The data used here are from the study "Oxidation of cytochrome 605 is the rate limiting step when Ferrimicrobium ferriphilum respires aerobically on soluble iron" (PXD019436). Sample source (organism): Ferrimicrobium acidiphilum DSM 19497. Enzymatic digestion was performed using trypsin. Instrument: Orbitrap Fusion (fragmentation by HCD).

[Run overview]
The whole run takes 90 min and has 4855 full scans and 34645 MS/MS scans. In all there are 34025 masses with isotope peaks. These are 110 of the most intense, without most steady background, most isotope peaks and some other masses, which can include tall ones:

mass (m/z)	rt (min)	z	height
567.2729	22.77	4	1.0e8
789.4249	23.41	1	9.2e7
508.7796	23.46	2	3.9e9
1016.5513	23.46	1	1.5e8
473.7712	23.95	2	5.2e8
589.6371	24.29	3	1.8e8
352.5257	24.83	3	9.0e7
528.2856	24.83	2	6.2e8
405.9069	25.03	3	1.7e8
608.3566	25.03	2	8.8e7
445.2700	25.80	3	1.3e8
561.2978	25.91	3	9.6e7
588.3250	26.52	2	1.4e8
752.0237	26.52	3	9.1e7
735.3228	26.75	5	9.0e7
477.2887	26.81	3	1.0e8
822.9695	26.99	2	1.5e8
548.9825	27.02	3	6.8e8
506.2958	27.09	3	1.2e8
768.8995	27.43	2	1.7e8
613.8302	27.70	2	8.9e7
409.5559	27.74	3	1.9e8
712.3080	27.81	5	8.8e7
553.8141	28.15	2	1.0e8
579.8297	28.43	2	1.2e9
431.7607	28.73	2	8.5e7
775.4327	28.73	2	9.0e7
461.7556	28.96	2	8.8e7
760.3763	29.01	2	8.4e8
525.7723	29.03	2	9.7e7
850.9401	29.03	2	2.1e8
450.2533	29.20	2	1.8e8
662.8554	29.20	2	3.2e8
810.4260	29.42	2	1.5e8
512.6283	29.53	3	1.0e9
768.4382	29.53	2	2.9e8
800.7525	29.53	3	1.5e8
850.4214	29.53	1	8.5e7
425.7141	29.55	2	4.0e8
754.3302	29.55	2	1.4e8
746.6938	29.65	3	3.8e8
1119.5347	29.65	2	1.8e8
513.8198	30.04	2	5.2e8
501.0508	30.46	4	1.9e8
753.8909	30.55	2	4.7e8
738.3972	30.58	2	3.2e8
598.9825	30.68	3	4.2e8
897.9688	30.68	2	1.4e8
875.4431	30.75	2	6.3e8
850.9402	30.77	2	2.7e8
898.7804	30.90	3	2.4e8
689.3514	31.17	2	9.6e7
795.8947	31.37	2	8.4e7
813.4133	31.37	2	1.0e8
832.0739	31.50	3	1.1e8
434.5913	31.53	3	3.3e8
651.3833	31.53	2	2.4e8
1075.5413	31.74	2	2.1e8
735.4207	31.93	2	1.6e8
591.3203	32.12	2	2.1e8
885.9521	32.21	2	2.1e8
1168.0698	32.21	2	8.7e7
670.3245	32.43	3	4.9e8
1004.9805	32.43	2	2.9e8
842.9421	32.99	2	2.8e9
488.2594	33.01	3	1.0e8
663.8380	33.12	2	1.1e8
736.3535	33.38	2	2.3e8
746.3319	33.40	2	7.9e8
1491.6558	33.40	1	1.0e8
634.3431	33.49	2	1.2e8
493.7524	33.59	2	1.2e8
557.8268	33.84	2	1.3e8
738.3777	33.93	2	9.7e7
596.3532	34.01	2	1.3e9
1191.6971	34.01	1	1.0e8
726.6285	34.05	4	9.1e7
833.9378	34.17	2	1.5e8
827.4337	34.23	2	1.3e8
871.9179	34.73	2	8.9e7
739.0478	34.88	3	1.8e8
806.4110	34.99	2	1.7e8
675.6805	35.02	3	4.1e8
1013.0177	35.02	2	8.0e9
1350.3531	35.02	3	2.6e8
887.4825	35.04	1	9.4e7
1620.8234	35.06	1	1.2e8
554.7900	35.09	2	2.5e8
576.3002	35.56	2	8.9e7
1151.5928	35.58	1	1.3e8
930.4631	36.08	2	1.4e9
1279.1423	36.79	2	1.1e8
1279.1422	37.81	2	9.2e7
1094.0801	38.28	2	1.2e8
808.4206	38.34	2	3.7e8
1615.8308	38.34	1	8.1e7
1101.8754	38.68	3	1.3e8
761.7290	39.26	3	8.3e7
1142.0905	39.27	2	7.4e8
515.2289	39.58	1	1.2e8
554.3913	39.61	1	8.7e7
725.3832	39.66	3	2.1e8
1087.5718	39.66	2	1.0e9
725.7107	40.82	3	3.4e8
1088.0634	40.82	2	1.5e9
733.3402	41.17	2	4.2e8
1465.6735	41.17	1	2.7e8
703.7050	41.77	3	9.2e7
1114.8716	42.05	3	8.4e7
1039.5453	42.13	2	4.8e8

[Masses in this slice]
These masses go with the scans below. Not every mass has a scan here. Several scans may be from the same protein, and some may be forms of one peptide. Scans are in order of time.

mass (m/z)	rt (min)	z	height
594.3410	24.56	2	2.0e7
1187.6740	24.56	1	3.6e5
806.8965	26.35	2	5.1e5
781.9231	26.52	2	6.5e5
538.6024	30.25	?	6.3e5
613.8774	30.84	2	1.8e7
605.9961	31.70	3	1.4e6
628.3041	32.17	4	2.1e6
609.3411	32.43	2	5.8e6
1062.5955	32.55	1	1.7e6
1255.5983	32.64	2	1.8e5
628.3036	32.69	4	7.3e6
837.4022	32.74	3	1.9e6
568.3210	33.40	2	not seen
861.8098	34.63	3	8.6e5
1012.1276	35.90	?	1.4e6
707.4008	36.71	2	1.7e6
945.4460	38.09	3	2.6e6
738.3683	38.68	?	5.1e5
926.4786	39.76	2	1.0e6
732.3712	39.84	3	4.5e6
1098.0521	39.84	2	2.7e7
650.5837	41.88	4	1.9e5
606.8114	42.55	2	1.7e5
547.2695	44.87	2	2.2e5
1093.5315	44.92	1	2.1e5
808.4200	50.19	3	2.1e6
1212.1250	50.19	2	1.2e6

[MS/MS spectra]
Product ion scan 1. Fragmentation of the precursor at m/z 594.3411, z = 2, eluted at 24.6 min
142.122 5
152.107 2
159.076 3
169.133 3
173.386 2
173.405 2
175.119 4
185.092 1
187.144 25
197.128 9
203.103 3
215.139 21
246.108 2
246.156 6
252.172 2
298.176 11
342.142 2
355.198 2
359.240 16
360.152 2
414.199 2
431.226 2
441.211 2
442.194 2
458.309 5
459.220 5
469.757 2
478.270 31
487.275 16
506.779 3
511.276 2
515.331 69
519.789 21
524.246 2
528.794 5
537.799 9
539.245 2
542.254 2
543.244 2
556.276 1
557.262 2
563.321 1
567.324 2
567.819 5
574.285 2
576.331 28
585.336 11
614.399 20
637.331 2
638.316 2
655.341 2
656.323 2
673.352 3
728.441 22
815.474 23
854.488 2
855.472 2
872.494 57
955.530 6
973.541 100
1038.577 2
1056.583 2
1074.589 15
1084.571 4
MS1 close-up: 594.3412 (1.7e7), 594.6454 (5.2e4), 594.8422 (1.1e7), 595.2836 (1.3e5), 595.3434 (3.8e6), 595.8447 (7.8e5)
Peaks accounted for: 159.076 is int(TG); 175.119 is y1; 185.092 is int(TT-H2O); 187.144 is a2; 197.128 is b2-H2O; 203.103 is int(TT); 215.139 is b2; 246.108 is int(TGS); 246.156 is y2; 298.176 is b3-H2O; 355.198 is b4-H2O; 359.240 is y3; 360.152 is int(TGSN); 458.309 is y4; 478.270 is y10-H2O++; 487.275 is y10++; 515.331 is y5; 528.794 is y11-H2O++; 537.799 is y11++; 556.276 is b6-H2O; 557.262 is b6-NH3; 574.285 is b6; 585.336 is p-H2O++; 614.399 is y6; 655.341 is b7-H2O; 656.323 is b7-NH3; 673.352 is b7; 728.441 is y7; 815.474 is y8; 854.488 is y9-H2O; 855.472 is y9-NH3; 872.494 is y9; 955.530 is y10-H2O; 973.541 is y10; 1056.583 is y11-H2O; 1074.589 is y11
Candidates, best first:
* LTTGSNVGVLAR (prob. 99%)
Source protein: NADH-quinone oxidoreductase subunit J (nuoJ, A0A0D8FWL4)

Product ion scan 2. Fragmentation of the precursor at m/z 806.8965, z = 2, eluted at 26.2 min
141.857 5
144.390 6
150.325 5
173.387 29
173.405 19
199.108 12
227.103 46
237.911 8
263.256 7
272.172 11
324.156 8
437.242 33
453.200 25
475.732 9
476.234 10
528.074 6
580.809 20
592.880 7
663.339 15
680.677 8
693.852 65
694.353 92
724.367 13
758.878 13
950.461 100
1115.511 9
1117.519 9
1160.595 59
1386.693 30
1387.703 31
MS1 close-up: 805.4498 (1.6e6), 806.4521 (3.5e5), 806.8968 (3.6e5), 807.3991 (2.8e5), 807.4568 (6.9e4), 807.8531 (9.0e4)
Peaks accounted for: -
Candidates, best first: no confident match

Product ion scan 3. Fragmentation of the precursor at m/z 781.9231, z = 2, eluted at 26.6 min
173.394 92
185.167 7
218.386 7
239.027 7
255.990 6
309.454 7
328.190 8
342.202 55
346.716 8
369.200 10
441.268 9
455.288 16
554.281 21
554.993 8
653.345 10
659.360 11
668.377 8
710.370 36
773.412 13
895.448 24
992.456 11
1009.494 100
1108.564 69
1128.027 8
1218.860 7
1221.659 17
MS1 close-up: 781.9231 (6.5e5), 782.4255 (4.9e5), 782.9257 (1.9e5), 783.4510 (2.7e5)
Peaks accounted for: 342.202 is b3; 369.200 is y3; 441.268 is int(DILV); 455.288 is b4; 554.281 is y6; 653.345 is y7; 659.360 is y14-NH3++; 710.370 is y8; 773.412 is p-NH3++; 895.448 is y10; 992.456 is y11-NH3; 1009.494 is y11; 1108.564 is y12; 1221.659 is y13
Candidates, best first:
* LDILVNNAGVGGAHGR (prob. 99%)
Source protein: 3-oxoacyl-[acyl-carrier-protein] reductase FabG (fabG2, A0A0D8FW55)

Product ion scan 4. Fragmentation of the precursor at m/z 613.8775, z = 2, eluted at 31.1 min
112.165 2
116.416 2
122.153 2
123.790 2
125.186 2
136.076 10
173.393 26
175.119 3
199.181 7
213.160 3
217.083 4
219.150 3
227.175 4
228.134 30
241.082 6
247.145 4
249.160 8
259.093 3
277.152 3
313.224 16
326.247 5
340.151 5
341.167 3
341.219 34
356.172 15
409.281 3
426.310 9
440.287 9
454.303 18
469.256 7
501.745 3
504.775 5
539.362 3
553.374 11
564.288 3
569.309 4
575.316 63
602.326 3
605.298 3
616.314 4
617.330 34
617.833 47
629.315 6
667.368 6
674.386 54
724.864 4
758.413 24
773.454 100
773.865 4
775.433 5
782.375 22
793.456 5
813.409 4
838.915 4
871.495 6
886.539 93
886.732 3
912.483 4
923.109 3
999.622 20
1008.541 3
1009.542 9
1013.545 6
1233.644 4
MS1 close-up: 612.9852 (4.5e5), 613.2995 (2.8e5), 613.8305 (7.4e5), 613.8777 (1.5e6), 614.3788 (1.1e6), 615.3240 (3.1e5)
Peaks accounted for: 175.119 is y1; 199.181 is int(II-CO); 213.160 is int(VI); 227.175 is int(II); 228.134 is b3; 313.224 is a4; 326.247 is int(VII); 341.219 is b4; 409.281 is int(IVVP); 426.310 is a5; 454.303 is b5; 553.374 is b6; 575.316 is y5; 674.386 is y6; 773.454 is y7; 886.539 is y8; 999.622 is y9
Candidates, best first:
* AGVIIVVPTTTR (prob. 99%)
Source protein: mRNA interferase (mazF9, A0A0D8FWG6)

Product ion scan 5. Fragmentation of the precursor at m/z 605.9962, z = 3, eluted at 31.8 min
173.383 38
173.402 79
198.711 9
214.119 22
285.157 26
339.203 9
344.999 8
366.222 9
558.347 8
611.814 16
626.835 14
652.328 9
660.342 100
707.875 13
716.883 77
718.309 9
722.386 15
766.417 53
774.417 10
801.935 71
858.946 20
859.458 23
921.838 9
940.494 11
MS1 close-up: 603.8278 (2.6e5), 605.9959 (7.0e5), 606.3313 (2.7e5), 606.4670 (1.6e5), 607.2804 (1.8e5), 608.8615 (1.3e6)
Peaks accounted for: 214.119 is b2; 285.157 is b3; 558.347 is y5; 611.814 is y11++; 660.342 is y12++; 707.875 is y13-H2O++; 716.883 is y13++; 766.417 is y14++; 774.417 is y7; 801.935 is y15++; 858.946 is y16++
Candidates, best first:
* VNAVLPGYIDTDLGGRR (prob. 99%)
Source protein: 3-oxoacyl-[acyl-carrier-protein] reductase FabG (fabG2, A0A0D8FW55)

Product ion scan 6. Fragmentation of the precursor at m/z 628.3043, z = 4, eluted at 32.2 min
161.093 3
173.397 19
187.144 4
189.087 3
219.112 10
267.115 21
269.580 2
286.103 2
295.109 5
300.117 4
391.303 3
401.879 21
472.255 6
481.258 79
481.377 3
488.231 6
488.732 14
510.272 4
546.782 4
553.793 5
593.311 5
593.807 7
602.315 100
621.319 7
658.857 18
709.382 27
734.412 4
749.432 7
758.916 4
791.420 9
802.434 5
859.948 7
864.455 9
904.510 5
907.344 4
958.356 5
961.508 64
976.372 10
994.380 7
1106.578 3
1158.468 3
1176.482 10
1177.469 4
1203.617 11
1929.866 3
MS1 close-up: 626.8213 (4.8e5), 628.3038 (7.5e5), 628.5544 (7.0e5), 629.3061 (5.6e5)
Peaks accounted for: 161.093 is a2; 189.087 is b2; 286.103 is b3-H2O; 300.117 is int(PSN[+0.9840]); 401.879 is y11+++; 510.272 is y9++; 553.793 is y10++; 593.311 is y11-H2O++; 593.807 is y11-NH3++; 602.315 is y11++; 621.319 is y5; 658.857 is y12++; 709.382 is y13++; 734.412 is y6; 758.916 is y14++; 791.420 is y7; 802.434 is y15++; 859.948 is y16++; 904.510 is y8; 907.344 is b9; 976.372 is b10-H2O; 994.380 is b10; 1106.578 is y10; 1176.482 is b12-H2O; 1177.469 is b12-NH3; 1203.617 is y11
Candidates, best first:
* STN[+0.9840]GGTSWDSVTLPSN[+0.9840]LGLHAHTR (prob. 95%)
Source protein: Ycf48-like protein (hcf1361, A0A0D8FWB3)

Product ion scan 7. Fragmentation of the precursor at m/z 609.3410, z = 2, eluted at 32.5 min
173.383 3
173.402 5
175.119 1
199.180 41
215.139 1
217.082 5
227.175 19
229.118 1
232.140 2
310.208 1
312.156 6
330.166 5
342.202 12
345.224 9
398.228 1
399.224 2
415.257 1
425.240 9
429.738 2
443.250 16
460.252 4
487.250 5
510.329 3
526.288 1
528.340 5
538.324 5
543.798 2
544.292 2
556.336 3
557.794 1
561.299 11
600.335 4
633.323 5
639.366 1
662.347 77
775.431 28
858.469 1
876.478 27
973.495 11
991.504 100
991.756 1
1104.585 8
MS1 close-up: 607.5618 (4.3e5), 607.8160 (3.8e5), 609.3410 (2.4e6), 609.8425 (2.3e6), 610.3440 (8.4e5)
Peaks accounted for: 175.119 is y1; 199.180 is a2; 215.139 is int(TI); 217.082 is int(DT); 227.175 is b2; 229.118 is int(LD); 232.140 is y2; 312.156 is int(LDT-H2O); 330.166 is int(LDT); 342.202 is b3; 345.224 is y3; 415.257 is a4; 425.240 is b4-H2O; 429.738 is y8-H2O++; 443.250 is b4; 460.252 is y4; 487.250 is y9-H2O++; 528.340 is a5; 538.324 is b5-H2O; 543.798 is y10-H2O++; 556.336 is b5; 561.299 is y5; 600.335 is p-H2O++; 639.366 is b6-H2O; 662.347 is y6; 775.431 is y7; 858.469 is y8-H2O; 876.478 is y8; 973.495 is y9-H2O; 991.504 is y9; 1104.585 is y10
Candidates, best first:
* LLDTITTDLGR (prob. 99%)
Source protein: 3-oxoacyl-[acyl-carrier-protein] reductase FabG (fabG2, A0A0D8FW55)

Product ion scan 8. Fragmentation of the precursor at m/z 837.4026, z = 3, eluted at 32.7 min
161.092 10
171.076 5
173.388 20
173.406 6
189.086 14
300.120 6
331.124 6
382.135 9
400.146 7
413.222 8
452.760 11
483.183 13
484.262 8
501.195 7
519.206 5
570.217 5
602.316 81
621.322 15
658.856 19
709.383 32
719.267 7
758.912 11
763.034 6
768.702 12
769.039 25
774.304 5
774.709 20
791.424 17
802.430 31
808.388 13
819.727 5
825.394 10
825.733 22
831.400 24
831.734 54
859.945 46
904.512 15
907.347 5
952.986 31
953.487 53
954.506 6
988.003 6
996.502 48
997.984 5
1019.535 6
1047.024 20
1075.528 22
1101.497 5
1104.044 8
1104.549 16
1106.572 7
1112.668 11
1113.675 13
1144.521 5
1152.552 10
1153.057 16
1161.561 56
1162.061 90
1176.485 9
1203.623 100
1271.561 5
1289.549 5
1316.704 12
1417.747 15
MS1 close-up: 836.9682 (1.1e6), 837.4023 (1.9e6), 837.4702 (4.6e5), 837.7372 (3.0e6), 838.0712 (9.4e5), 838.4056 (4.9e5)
Same neutral mass as scan 6, in a different charge state and at about the same time. The peaks in common include that scan's y10, y11, y11++, y12++, y13++, y14++, y15++ and y16++.
Peaks accounted for: 161.092 is a2; 171.076 is b2-H2O; 189.086 is b2; 300.120 is int(PSN[+0.9840]); 331.124 is int(TN[+0.9840]GG); 400.146 is b5-H2O; 413.222 is y3; 452.760 is y8++; 484.262 is y4; 501.195 is b6-H2O; 519.206 is b6; 602.316 is y11++; 621.322 is y5; 658.856 is y12++; 709.383 is y13++; 758.912 is y14++; 774.304 is b8-H2O; 774.709 is y22+++; 791.424 is y7; 802.430 is y15++; 808.388 is y23+++; 831.400 is p-H2O+++; 831.734 is p-NH3+++; 859.945 is y16++; 904.512 is y8; 907.347 is b9; 952.986 is y17++; 953.487 is y17++ iso1; 996.502 is y18++; 1019.535 is y9; 1047.024 is y19++; 1075.528 is y20++; 1104.044 is y21++; 1104.549 is y21++ iso1; 1106.572 is y10; 1152.552 is y22-H2O++; 1153.057 is y22-NH3++; 1161.561 is y22++; 1162.061 is y22++ iso1; 1176.485 is b12-H2O; 1203.623 is y11; 1289.549 is b13-H2O; 1316.704 is y12; 1417.747 is y13
Candidates, best first:
* STN[+0.9840]GGTSWDSVTLPSN[+0.9840]LGLHAHTR (prob. 95%)
Source protein: Ycf48-like protein (hcf1361, A0A0D8FWB3)

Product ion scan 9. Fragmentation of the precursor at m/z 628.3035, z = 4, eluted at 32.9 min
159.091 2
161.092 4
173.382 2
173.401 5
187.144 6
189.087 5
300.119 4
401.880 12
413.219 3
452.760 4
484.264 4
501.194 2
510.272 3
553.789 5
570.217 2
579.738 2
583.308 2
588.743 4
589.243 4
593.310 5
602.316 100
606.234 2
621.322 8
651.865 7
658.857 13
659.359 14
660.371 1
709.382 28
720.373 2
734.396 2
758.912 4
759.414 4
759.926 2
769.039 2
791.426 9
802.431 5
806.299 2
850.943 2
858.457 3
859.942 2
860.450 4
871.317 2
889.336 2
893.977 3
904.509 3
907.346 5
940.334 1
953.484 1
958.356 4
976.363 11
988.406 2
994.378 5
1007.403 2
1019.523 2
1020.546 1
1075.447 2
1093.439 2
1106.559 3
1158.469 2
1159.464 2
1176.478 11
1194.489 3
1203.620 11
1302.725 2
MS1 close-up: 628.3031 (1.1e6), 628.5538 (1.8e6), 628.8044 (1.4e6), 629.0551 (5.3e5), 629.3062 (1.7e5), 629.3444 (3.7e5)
The same neutral mass as scan 8, at another charge and at about the same time. Shared peaks include scan 8's y10, y11, y11++, y12++, y13++, y14++, y15++ and y16++.
Peaks accounted for: 159.091 is imm(W); 161.092 is a2; 189.087 is b2; 300.119 is int(PSN[+0.9840]); 401.880 is y11+++; 413.219 is y3; 452.760 is y8++; 484.264 is y4; 501.194 is b6-H2O; 510.272 is y9++; 553.789 is y10++; 583.308 is int(PSN[+0.9840]LGL); 593.310 is y11-H2O++; 602.316 is y11++; 606.234 is b7; 621.322 is y5; 658.857 is y12++; 659.359 is y12++ iso1; 709.382 is y13++; 734.396 is y6; 758.912 is y14++; 759.414 is y14++ iso1; 791.426 is y7; 802.431 is y15++; 850.943 is y16-H2O++; 859.942 is y16++; 860.450 is y16++ iso1; 889.336 is b9-H2O; 904.509 is y8; 907.346 is b9; 976.363 is b10-H2O; 994.378 is b10; 1093.439 is b11; 1106.559 is y10; 1176.478 is b12-H2O; 1194.489 is b12; 1203.620 is y11
Candidates, best first:
* STN[+0.9840]GGTSWDSVTLPSN[+0.9840]LGLHAHTR (prob. 90%)
Source protein: Ycf48-like protein (hcf1361, A0A0D8FWB3)

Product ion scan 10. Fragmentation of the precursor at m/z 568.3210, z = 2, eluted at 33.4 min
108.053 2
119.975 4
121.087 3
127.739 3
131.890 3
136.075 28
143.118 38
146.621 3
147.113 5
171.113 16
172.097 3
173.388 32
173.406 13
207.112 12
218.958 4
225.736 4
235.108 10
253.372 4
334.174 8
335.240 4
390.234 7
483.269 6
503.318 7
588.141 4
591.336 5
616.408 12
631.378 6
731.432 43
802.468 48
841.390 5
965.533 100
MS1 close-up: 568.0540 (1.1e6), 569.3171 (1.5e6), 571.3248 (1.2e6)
Peaks accounted for: 136.075 is imm(Y); 143.118 is a2; 147.113 is y1; 171.113 is b2; 207.112 is int(YA-CO); 235.108 is int(YA); 334.174 is b3; 390.234 is y4; 483.269 is y9++; 503.318 is y5; 616.408 is y6; 731.432 is y7; 802.468 is y8; 965.533 is y9
Candidates, best first:
* AVYADLLSGVK (prob. 99%)
Source protein: Phosphoribosylformylglycinamidine cyclo-ligase (purM, A0A0D8FWI1)

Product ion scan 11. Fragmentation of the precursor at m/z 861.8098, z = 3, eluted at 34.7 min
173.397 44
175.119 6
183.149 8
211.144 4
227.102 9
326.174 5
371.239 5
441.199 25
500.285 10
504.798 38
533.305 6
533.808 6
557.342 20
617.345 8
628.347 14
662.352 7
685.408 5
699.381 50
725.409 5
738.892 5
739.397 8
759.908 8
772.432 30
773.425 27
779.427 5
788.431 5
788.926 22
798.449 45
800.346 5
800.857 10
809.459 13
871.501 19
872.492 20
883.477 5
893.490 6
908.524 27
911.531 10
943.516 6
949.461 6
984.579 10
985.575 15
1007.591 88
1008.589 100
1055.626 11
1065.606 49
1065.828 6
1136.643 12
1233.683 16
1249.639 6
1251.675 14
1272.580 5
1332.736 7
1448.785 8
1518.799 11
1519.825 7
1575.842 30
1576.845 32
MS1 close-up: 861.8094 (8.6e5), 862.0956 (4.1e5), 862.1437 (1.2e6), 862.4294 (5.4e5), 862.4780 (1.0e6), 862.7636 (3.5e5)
Peaks accounted for: 175.119 is y1; 183.149 is int(PI-CO); 211.144 is int(PI); 227.102 is int(PE); 326.174 is int(VPE); 371.239 is y3; 441.199 is int(PEVD); 500.285 is y4; 504.798 is y9++; 533.305 is y10++; 533.808 is y10++ iso1; 617.345 is b12++; 628.347 is y5; 699.381 is y6; 759.908 is b15++; 779.427 is b16-H2O++; 788.431 is b16++; 788.926 is y15++; 798.449 is y7; 809.459 is b8; 893.490 is b18++; 908.524 is b9; 911.531 is y8; 1007.591 is b10; 1008.589 is y9; 1065.606 is y10; 1136.643 is y11; 1233.683 is b12; 1251.675 is y12; 1332.736 is b13; 1518.799 is b15; 1575.842 is b16; 1576.845 is y15
Candidates, best first:
* VTGTTVHLVVPEVDAGPIVAQEPVR (prob. 99%)
Source protein: Phosphoribosylglycinamide formyltransferase (purN, A0A0D8FTW5)

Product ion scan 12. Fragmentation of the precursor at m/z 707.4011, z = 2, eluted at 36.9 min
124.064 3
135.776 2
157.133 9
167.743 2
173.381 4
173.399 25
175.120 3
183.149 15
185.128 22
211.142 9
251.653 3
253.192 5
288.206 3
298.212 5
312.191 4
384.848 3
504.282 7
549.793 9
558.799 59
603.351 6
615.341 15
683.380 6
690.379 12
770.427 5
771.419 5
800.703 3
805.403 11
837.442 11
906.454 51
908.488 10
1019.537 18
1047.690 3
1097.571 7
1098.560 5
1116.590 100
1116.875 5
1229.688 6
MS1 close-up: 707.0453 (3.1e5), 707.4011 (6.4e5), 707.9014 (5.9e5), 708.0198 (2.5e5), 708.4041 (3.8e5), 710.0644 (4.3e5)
Peaks accounted for: 157.133 is a2; 175.120 is y1; 183.149 is int(LP-CO); 185.128 is b2; 211.142 is int(LP); 298.212 is b3; 312.191 is int(PIT); 504.282 is y4; 549.793 is y10-H2O++; 558.799 is y10++; 603.351 is y5; 615.341 is y11++; 690.379 is y6; 805.403 is y7; 906.454 is y8; 1019.537 is y9; 1098.560 is y10-H2O; 1116.590 is y10; 1229.688 is y11
Candidates, best first:
* ALLPITDSVLSER (prob. 99%)
Source protein: HTH-type transcriptional regulator YodB (yodB, A0A0D8FR09)

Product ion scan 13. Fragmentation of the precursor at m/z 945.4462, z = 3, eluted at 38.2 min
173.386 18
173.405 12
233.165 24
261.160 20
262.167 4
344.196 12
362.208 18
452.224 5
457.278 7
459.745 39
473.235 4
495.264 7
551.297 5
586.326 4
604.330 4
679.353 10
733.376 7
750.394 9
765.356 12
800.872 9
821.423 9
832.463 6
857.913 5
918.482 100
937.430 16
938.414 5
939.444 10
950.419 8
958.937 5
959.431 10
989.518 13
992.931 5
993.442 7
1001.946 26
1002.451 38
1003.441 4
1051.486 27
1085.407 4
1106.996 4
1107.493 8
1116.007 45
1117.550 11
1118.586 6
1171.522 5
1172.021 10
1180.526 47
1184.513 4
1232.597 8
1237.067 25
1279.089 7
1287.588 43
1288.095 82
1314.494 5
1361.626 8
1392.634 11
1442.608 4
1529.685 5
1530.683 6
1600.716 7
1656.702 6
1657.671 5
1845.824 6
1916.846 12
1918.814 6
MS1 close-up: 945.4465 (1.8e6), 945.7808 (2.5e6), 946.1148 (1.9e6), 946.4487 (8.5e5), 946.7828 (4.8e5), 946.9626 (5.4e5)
Peaks accounted for: 233.165 is a2; 261.160 is b2; 344.196 is b3-H2O; 362.208 is b3; 452.224 is y3; 457.278 is b4-H2O; 459.745 is y8++; 495.264 is y9++; 551.297 is y4; 586.326 is b5-H2O; 604.330 is b5; 679.353 is y5; 733.376 is b6; 750.394 is y6; 765.356 is y13++; 800.872 is y14++; 821.423 is y7; 918.482 is y8; 937.430 is y16++; 939.444 is p-H2O+++; 950.419 is b16-NH3++; 958.937 is b16++; 959.431 is b16++ iso1; 989.518 is y9; 992.931 is y17-H2O++; 993.442 is y17-NH3++; 1001.946 is y17++; 1002.451 is y17++ iso1; 1051.486 is y18++; 1106.996 is y19-H2O++; 1107.493 is y19-NH3++; 1116.007 is y19++; 1171.522 is y20-H2O++; 1172.021 is y20-NH3++; 1180.526 is y20++; 1232.597 is y11; 1237.067 is y21++; 1279.089 is y22-NH3++; 1287.588 is y22++; 1288.095 is y22++ iso1; 1392.634 is y12; 1529.685 is y13; 1530.683 is y13 iso1; 1600.716 is y14; 1845.824 is b15; 1916.846 is b16
Candidates, best first:
* LFTLEEVEC[+57.0215]IAHC[+57.0215]DQAPAAQVNYR (prob. 99%)
Source protein: NADH-quinone oxidoreductase subunit E (nuoE, A0A0D8FWK8)

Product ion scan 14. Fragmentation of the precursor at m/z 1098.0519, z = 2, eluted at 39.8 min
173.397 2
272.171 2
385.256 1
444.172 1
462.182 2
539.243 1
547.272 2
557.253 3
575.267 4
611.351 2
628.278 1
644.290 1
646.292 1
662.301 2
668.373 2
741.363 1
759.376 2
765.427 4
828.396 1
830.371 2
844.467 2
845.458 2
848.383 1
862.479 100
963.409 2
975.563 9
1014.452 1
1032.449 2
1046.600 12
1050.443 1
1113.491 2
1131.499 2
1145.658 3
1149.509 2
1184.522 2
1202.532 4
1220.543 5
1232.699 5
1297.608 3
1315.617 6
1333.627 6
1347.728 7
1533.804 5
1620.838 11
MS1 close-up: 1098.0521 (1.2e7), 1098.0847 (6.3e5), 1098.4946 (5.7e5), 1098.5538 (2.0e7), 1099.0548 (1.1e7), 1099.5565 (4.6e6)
Peaks accounted for: 272.171 is y2; 385.256 is y3; 444.172 is b5-H2O; 462.182 is b5; 547.272 is a6; 557.253 is b6-H2O; 575.267 is b6; 611.351 is y5; 644.290 is b7-H2O; 662.301 is b7; 668.373 is y6; 765.427 is y7; 830.371 is b8-H2O; 844.467 is y8-H2O; 845.458 is y8-NH3; 848.383 is b8; 862.479 is y8; 963.409 is b9; 975.563 is y9; 1046.600 is y10; 1050.443 is b10; 1131.499 is b11-H2O; 1145.658 is y11; 1149.509 is b11; 1202.532 is b12-H2O; 1220.543 is b12; 1232.699 is y12; 1315.617 is b13-H2O; 1333.627 is b13; 1347.728 is y13; 1533.804 is y14; 1620.838 is y15
Candidates, best first:
* STDTGISWDSVALPPGPELPR (prob. 99%)
Source protein: Ycf48-like protein (hcf1361, A0A0D8FWB3)

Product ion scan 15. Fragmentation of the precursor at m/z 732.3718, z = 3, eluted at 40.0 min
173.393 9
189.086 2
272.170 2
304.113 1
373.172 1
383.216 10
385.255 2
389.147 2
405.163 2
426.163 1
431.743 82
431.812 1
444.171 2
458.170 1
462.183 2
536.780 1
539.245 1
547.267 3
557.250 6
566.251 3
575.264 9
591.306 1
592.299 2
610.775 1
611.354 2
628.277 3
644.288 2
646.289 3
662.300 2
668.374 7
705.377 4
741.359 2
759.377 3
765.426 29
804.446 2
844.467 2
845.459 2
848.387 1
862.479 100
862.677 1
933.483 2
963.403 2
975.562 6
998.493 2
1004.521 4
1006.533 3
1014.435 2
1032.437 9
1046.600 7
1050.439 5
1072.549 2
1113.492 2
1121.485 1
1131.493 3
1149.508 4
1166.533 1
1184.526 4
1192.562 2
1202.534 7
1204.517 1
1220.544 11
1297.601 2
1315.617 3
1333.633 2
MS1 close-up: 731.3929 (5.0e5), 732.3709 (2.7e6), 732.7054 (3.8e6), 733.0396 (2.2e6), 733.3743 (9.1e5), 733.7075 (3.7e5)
Same neutral mass as scan 14, at another charge and at about the same time. The peaks in common include scan 14's y2, y3, y5, y6, y7, y8, y9 and y10.
Peaks accounted for: 189.086 is b2; 272.170 is y2; 304.113 is b3; 373.172 is int(DSVA); 383.216 is y7++; 385.255 is y3; 389.147 is int(SWD); 405.163 is b4; 431.743 is y8++; 444.171 is b5-H2O; 462.183 is b5; 575.264 is b6; 611.354 is y5; 644.288 is b7-H2O; 662.300 is b7; 668.374 is y6; 765.426 is y7; 844.467 is y8-H2O; 845.459 is y8-NH3; 848.387 is b8; 862.479 is y8; 963.403 is b9; 975.562 is y9; 1032.437 is b10-H2O; 1046.600 is y10; 1050.439 is b10; 1131.493 is b11-H2O; 1149.508 is b11; 1202.534 is b12-H2O; 1220.544 is b12; 1315.617 is b13-H2O; 1333.633 is b13
Candidates, best first:
* STDTGISWDSVALPPGPELPR (prob. 99%)
Source protein: Ycf48-like protein (hcf1361, A0A0D8FWB3)

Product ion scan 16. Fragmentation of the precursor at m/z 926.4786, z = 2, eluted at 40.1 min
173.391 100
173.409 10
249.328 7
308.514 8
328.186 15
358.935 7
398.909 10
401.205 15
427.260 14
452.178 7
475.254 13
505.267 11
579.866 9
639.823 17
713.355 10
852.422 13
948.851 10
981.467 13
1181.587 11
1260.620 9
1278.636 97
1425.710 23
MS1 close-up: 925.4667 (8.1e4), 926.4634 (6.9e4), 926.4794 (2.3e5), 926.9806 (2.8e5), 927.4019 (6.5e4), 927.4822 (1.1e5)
Peaks accounted for: 328.186 is b3; 427.260 is b4; 639.823 is y12++; 713.355 is y13++; 852.422 is y8; 981.467 is y9; 1181.587 is y11; 1260.620 is y12-H2O; 1278.636 is y12; 1425.710 is y13
Candidates, best first:
* LVDVFPSLEGPEQITAH (prob. 90%)
Source protein: L-glutamate gamma-semialdehyde dehydrogenase (rocA2, A0A0D8FUP3)

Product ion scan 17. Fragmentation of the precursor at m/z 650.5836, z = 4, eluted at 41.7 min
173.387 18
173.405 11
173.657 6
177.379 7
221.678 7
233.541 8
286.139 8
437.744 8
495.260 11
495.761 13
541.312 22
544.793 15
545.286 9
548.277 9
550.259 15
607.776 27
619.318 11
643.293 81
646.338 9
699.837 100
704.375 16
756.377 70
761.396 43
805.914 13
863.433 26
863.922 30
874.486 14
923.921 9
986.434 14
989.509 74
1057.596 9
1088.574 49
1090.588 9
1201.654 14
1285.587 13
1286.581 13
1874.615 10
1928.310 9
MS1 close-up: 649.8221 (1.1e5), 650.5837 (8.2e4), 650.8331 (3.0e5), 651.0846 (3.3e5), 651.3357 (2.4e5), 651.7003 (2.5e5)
Peaks accounted for: 286.139 is int(GLD); 437.744 is b8++; 495.260 is b9++; 495.761 is b9++ iso1; 541.312 is b5; 544.793 is b10++; 548.277 is y5; 550.259 is y10++; 607.776 is y11++; 619.318 is y6; 643.293 is y12++; 699.837 is y13++; 704.375 is b6; 756.377 is y7; 761.396 is b7; 805.914 is y15++; 863.433 is y16++; 874.486 is b8; 986.434 is y9; 989.509 is b9; 1088.574 is b10; 1201.654 is b11; 1285.587 is y12; 1286.581 is y12 iso1
Candidates, best first:
* RAAELYGLDVLIADIDDHAANSTR (prob. 99%)
Source protein: Prephenate dehydratase (pheA1, A0A0D8FTF4)

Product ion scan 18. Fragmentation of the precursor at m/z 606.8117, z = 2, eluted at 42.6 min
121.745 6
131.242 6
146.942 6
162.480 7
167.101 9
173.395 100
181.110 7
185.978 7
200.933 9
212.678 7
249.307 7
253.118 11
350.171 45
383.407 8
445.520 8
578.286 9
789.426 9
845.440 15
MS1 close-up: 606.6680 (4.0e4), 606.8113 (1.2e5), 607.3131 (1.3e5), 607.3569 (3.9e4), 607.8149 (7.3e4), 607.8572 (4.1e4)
Peaks accounted for: -
Candidates, best first: unknown

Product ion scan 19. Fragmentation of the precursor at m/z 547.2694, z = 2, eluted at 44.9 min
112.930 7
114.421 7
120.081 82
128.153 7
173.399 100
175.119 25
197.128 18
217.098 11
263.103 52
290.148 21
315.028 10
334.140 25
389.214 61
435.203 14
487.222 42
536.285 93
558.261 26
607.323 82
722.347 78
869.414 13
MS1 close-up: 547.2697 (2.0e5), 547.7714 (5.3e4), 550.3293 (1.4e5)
Peaks accounted for: 120.081 is imm(F); 175.119 is y1; 197.128 is a2; 263.103 is int(FD); 290.148 is y2; 334.140 is int(FDA); 389.214 is y3; 435.203 is y7++; 487.222 is b4; 536.285 is y4; 558.261 is b5; 607.323 is y5; 722.347 is y6; 869.414 is y7
Candidates, best first:
* [-17.0265]-QIFDAFVDR (prob. 99%)
Source protein: L-glutamate gamma-semialdehyde dehydrogenase (rocA2, A0A0D8FUP3)

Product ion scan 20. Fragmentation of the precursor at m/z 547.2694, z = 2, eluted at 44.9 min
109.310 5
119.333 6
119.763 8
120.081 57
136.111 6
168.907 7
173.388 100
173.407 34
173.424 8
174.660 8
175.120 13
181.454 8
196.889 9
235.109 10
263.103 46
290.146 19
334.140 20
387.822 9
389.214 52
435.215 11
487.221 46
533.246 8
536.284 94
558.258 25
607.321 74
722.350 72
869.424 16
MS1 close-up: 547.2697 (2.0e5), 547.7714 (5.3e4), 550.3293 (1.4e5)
The same precursor as scan 19 and at about the same time. Recurring here: scan 19's b5, y1, y2, y3, y4, y5, y6 and y7.
Peaks accounted for: 120.081 is imm(F); 175.120 is y1; 235.109 is int(FD-CO); 263.103 is int(FD); 290.146 is y2; 334.140 is int(FDA); 389.214 is y3; 435.215 is y7++; 487.221 is b4; 536.284 is y4; 558.258 is b5; 607.321 is y5; 722.350 is y6; 869.424 is y7
Candidates, best first:
* [-17.0265]-QIFDAFVDR (prob. 99%)
Source protein: L-glutamate gamma-semialdehyde dehydrogenase (rocA2, A0A0D8FUP3)

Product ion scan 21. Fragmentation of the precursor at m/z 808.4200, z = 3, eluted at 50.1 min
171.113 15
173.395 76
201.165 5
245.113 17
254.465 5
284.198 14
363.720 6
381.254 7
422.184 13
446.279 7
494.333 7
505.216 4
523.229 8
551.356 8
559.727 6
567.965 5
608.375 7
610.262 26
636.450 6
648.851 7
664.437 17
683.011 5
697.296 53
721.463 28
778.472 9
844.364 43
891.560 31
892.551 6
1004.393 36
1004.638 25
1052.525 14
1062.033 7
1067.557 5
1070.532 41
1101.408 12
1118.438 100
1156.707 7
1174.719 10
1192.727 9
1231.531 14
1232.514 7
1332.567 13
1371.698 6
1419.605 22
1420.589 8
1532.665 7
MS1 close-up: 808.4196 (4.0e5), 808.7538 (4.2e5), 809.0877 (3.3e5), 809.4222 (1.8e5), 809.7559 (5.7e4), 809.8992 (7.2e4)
Peaks accounted for: 171.113 is b2; 284.198 is b3; 381.254 is b4; 422.184 is y3; 494.333 is b5; 505.216 is y4-H2O; 523.229 is y4; 551.356 is b6; 559.727 is y9++; 610.262 is y5; 664.437 is b7; 697.296 is y6; 721.463 is b8; 778.472 is b9; 844.364 is y7; 891.560 is b10; 1004.393 is y8; 1004.638 is b11; 1062.033 is y20-NH3++; 1070.532 is y20++; 1101.408 is y9-NH3; 1118.438 is y9; 1174.719 is b13-H2O; 1192.727 is b13; 1231.531 is y10; 1332.567 is y11; 1419.605 is y12; 1532.665 is y13
Candidates, best first:
* VALPLGLGGLISTINC[+57.0215]FSSTSC[+57.0215]R (prob. 99%)
Source protein: Ycf48-like protein (hcf1361, A0A0D8FWB3)

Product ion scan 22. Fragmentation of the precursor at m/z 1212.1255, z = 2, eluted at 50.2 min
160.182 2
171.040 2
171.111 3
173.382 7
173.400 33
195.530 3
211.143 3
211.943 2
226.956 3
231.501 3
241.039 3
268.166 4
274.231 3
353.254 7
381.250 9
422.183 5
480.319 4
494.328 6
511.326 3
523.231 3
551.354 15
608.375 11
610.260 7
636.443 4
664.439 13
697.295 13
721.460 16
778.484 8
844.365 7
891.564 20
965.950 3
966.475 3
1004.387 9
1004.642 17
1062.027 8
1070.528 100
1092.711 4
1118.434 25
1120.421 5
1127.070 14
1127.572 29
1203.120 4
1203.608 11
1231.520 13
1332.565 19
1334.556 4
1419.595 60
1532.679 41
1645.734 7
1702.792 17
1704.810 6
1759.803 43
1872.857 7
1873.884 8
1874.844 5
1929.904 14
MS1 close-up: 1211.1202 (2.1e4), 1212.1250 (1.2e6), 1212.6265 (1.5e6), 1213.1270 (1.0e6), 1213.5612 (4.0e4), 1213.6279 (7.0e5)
Same neutral mass as scan 21, at another charge and at about the same time. The peaks in common include that scan's y7, y8, y9, y10, y11, y12, y13 and y20++.
Peaks accounted for: 171.111 is b2; 211.143 is int(LP); 268.166 is int(PLG); 353.254 is a4; 381.250 is b4; 422.183 is y3; 494.328 is b5; 523.231 is y4; 551.354 is b6; 610.260 is y5; 636.443 is a7; 664.439 is b7; 697.295 is y6; 721.460 is b8; 778.484 is b9; 844.365 is y7; 891.564 is b10; 1004.387 is y8; 1004.642 is b11; 1062.027 is y20-NH3++; 1070.528 is y20++; 1118.434 is y9; 1127.070 is y21++; 1127.572 is y21++ iso1; 1203.120 is p-H2O++; 1203.608 is p-NH3++; 1231.520 is y10; 1332.565 is y11; 1419.595 is y12; 1532.679 is y13; 1702.792 is y15; 1759.803 is y16; 1929.904 is y18
Candidates, best first:
* VALPLGLGGLISTINC[+57.0215]FSSTSC[+57.0215]R (prob. 99%)
Source protein: Ycf48-like protein (hcf1361, A0A0D8FWB3)

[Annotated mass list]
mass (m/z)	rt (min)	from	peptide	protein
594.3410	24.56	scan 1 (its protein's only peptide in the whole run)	LTTGSNVGVLAR	nuoJ (rests on one peptide)
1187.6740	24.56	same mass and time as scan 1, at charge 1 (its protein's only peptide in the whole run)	LTTGSNVGVLAR	nuoJ (rests on one peptide)
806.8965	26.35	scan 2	unknown	-
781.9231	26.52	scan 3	LDILVNNAGVGGAHGR	fabG2
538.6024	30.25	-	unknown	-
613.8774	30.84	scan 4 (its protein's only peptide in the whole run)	AGVIIVVPTTTR	mazF9 (rests on one peptide)
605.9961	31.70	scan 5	VNAVLPGYIDTDLGGRR	fabG2
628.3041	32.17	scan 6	STN[+0.9840]GGTSWDSVTLPSN[+0.9840]LGLHAHTR	Ycf48-like protein (A0A0D8FWB3)
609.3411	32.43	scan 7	LLDTITTDLGR	fabG2
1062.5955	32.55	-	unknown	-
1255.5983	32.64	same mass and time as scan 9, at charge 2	STN[+0.9840]GGTSWDSVTLPSN[+0.9840]LGLHAHTR	Ycf48-like protein (A0A0D8FWB3)
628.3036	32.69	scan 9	STN[+0.9840]GGTSWDSVTLPSN[+0.9840]LGLHAHTR	Ycf48-like protein (A0A0D8FWB3)
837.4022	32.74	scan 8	STN[+0.9840]GGTSWDSVTLPSN[+0.9840]LGLHAHTR	Ycf48-like protein (A0A0D8FWB3)
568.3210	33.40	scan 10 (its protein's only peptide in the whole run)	AVYADLLSGVK	purM (rests on one peptide)
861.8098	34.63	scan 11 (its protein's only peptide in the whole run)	VTGTTVHLVVPEVDAGPIVAQEPVR	purN (rests on one peptide)
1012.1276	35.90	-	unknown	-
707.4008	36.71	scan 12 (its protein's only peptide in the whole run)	ALLPITDSVLSER	yodB (rests on one peptide)
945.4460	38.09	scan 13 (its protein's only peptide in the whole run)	LFTLEEVEC[+57.0215]IAHC[+57.0215]DQAPAAQVNYR	nuoE (rests on one peptide)
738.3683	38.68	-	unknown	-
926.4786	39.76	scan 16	LVDVFPSLEGPEQITAH	rocA2
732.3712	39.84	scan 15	STDTGISWDSVALPPGPELPR	Ycf48-like protein (A0A0D8FWB3)
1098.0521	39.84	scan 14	STDTGISWDSVALPPGPELPR	Ycf48-like protein (A0A0D8FWB3)
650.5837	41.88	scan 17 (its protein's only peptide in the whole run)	RAAELYGLDVLIADIDDHAANSTR	pheA1 (rests on one peptide)
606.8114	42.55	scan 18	unknown	-
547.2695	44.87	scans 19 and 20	[-17.0265]-QIFDAFVDR	rocA2
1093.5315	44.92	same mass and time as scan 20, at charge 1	[-17.0265]-QIFDAFVDR	rocA2
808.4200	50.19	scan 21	VALPLGLGGLISTINC[+57.0215]FSSTSC[+57.0215]R	Ycf48-like protein (A0A0D8FWB3)
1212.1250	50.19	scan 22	VALPLGLGGLISTINC[+57.0215]FSSTSC[+57.0215]R	Ycf48-like protein (A0A0D8FWB3)

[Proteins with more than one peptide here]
- Scans 3, 5 and 7: 3 peptides of 3-oxoacyl-[acyl-carrier-protein] reductase FabG (fabG2, A0A0D8FW55). These scans cover residues 75-101 and 183-199 of its 265 residues.
- Scans 6, 8, 9, 14, 15, 21 and 22: 3 peptides of Ycf48-like protein (hcf1361, A0A0D8FWB3). These scans cover residues 67-89, 254-274 and 306-329 of its 456 residues.
- Scans 16, 19 and 20: 2 peptides of L-glutamate gamma-semialdehyde dehydrogenase (rocA2, A0A0D8FUP3). These scans cover residues 59-75 and 789-797 of its 984 residues.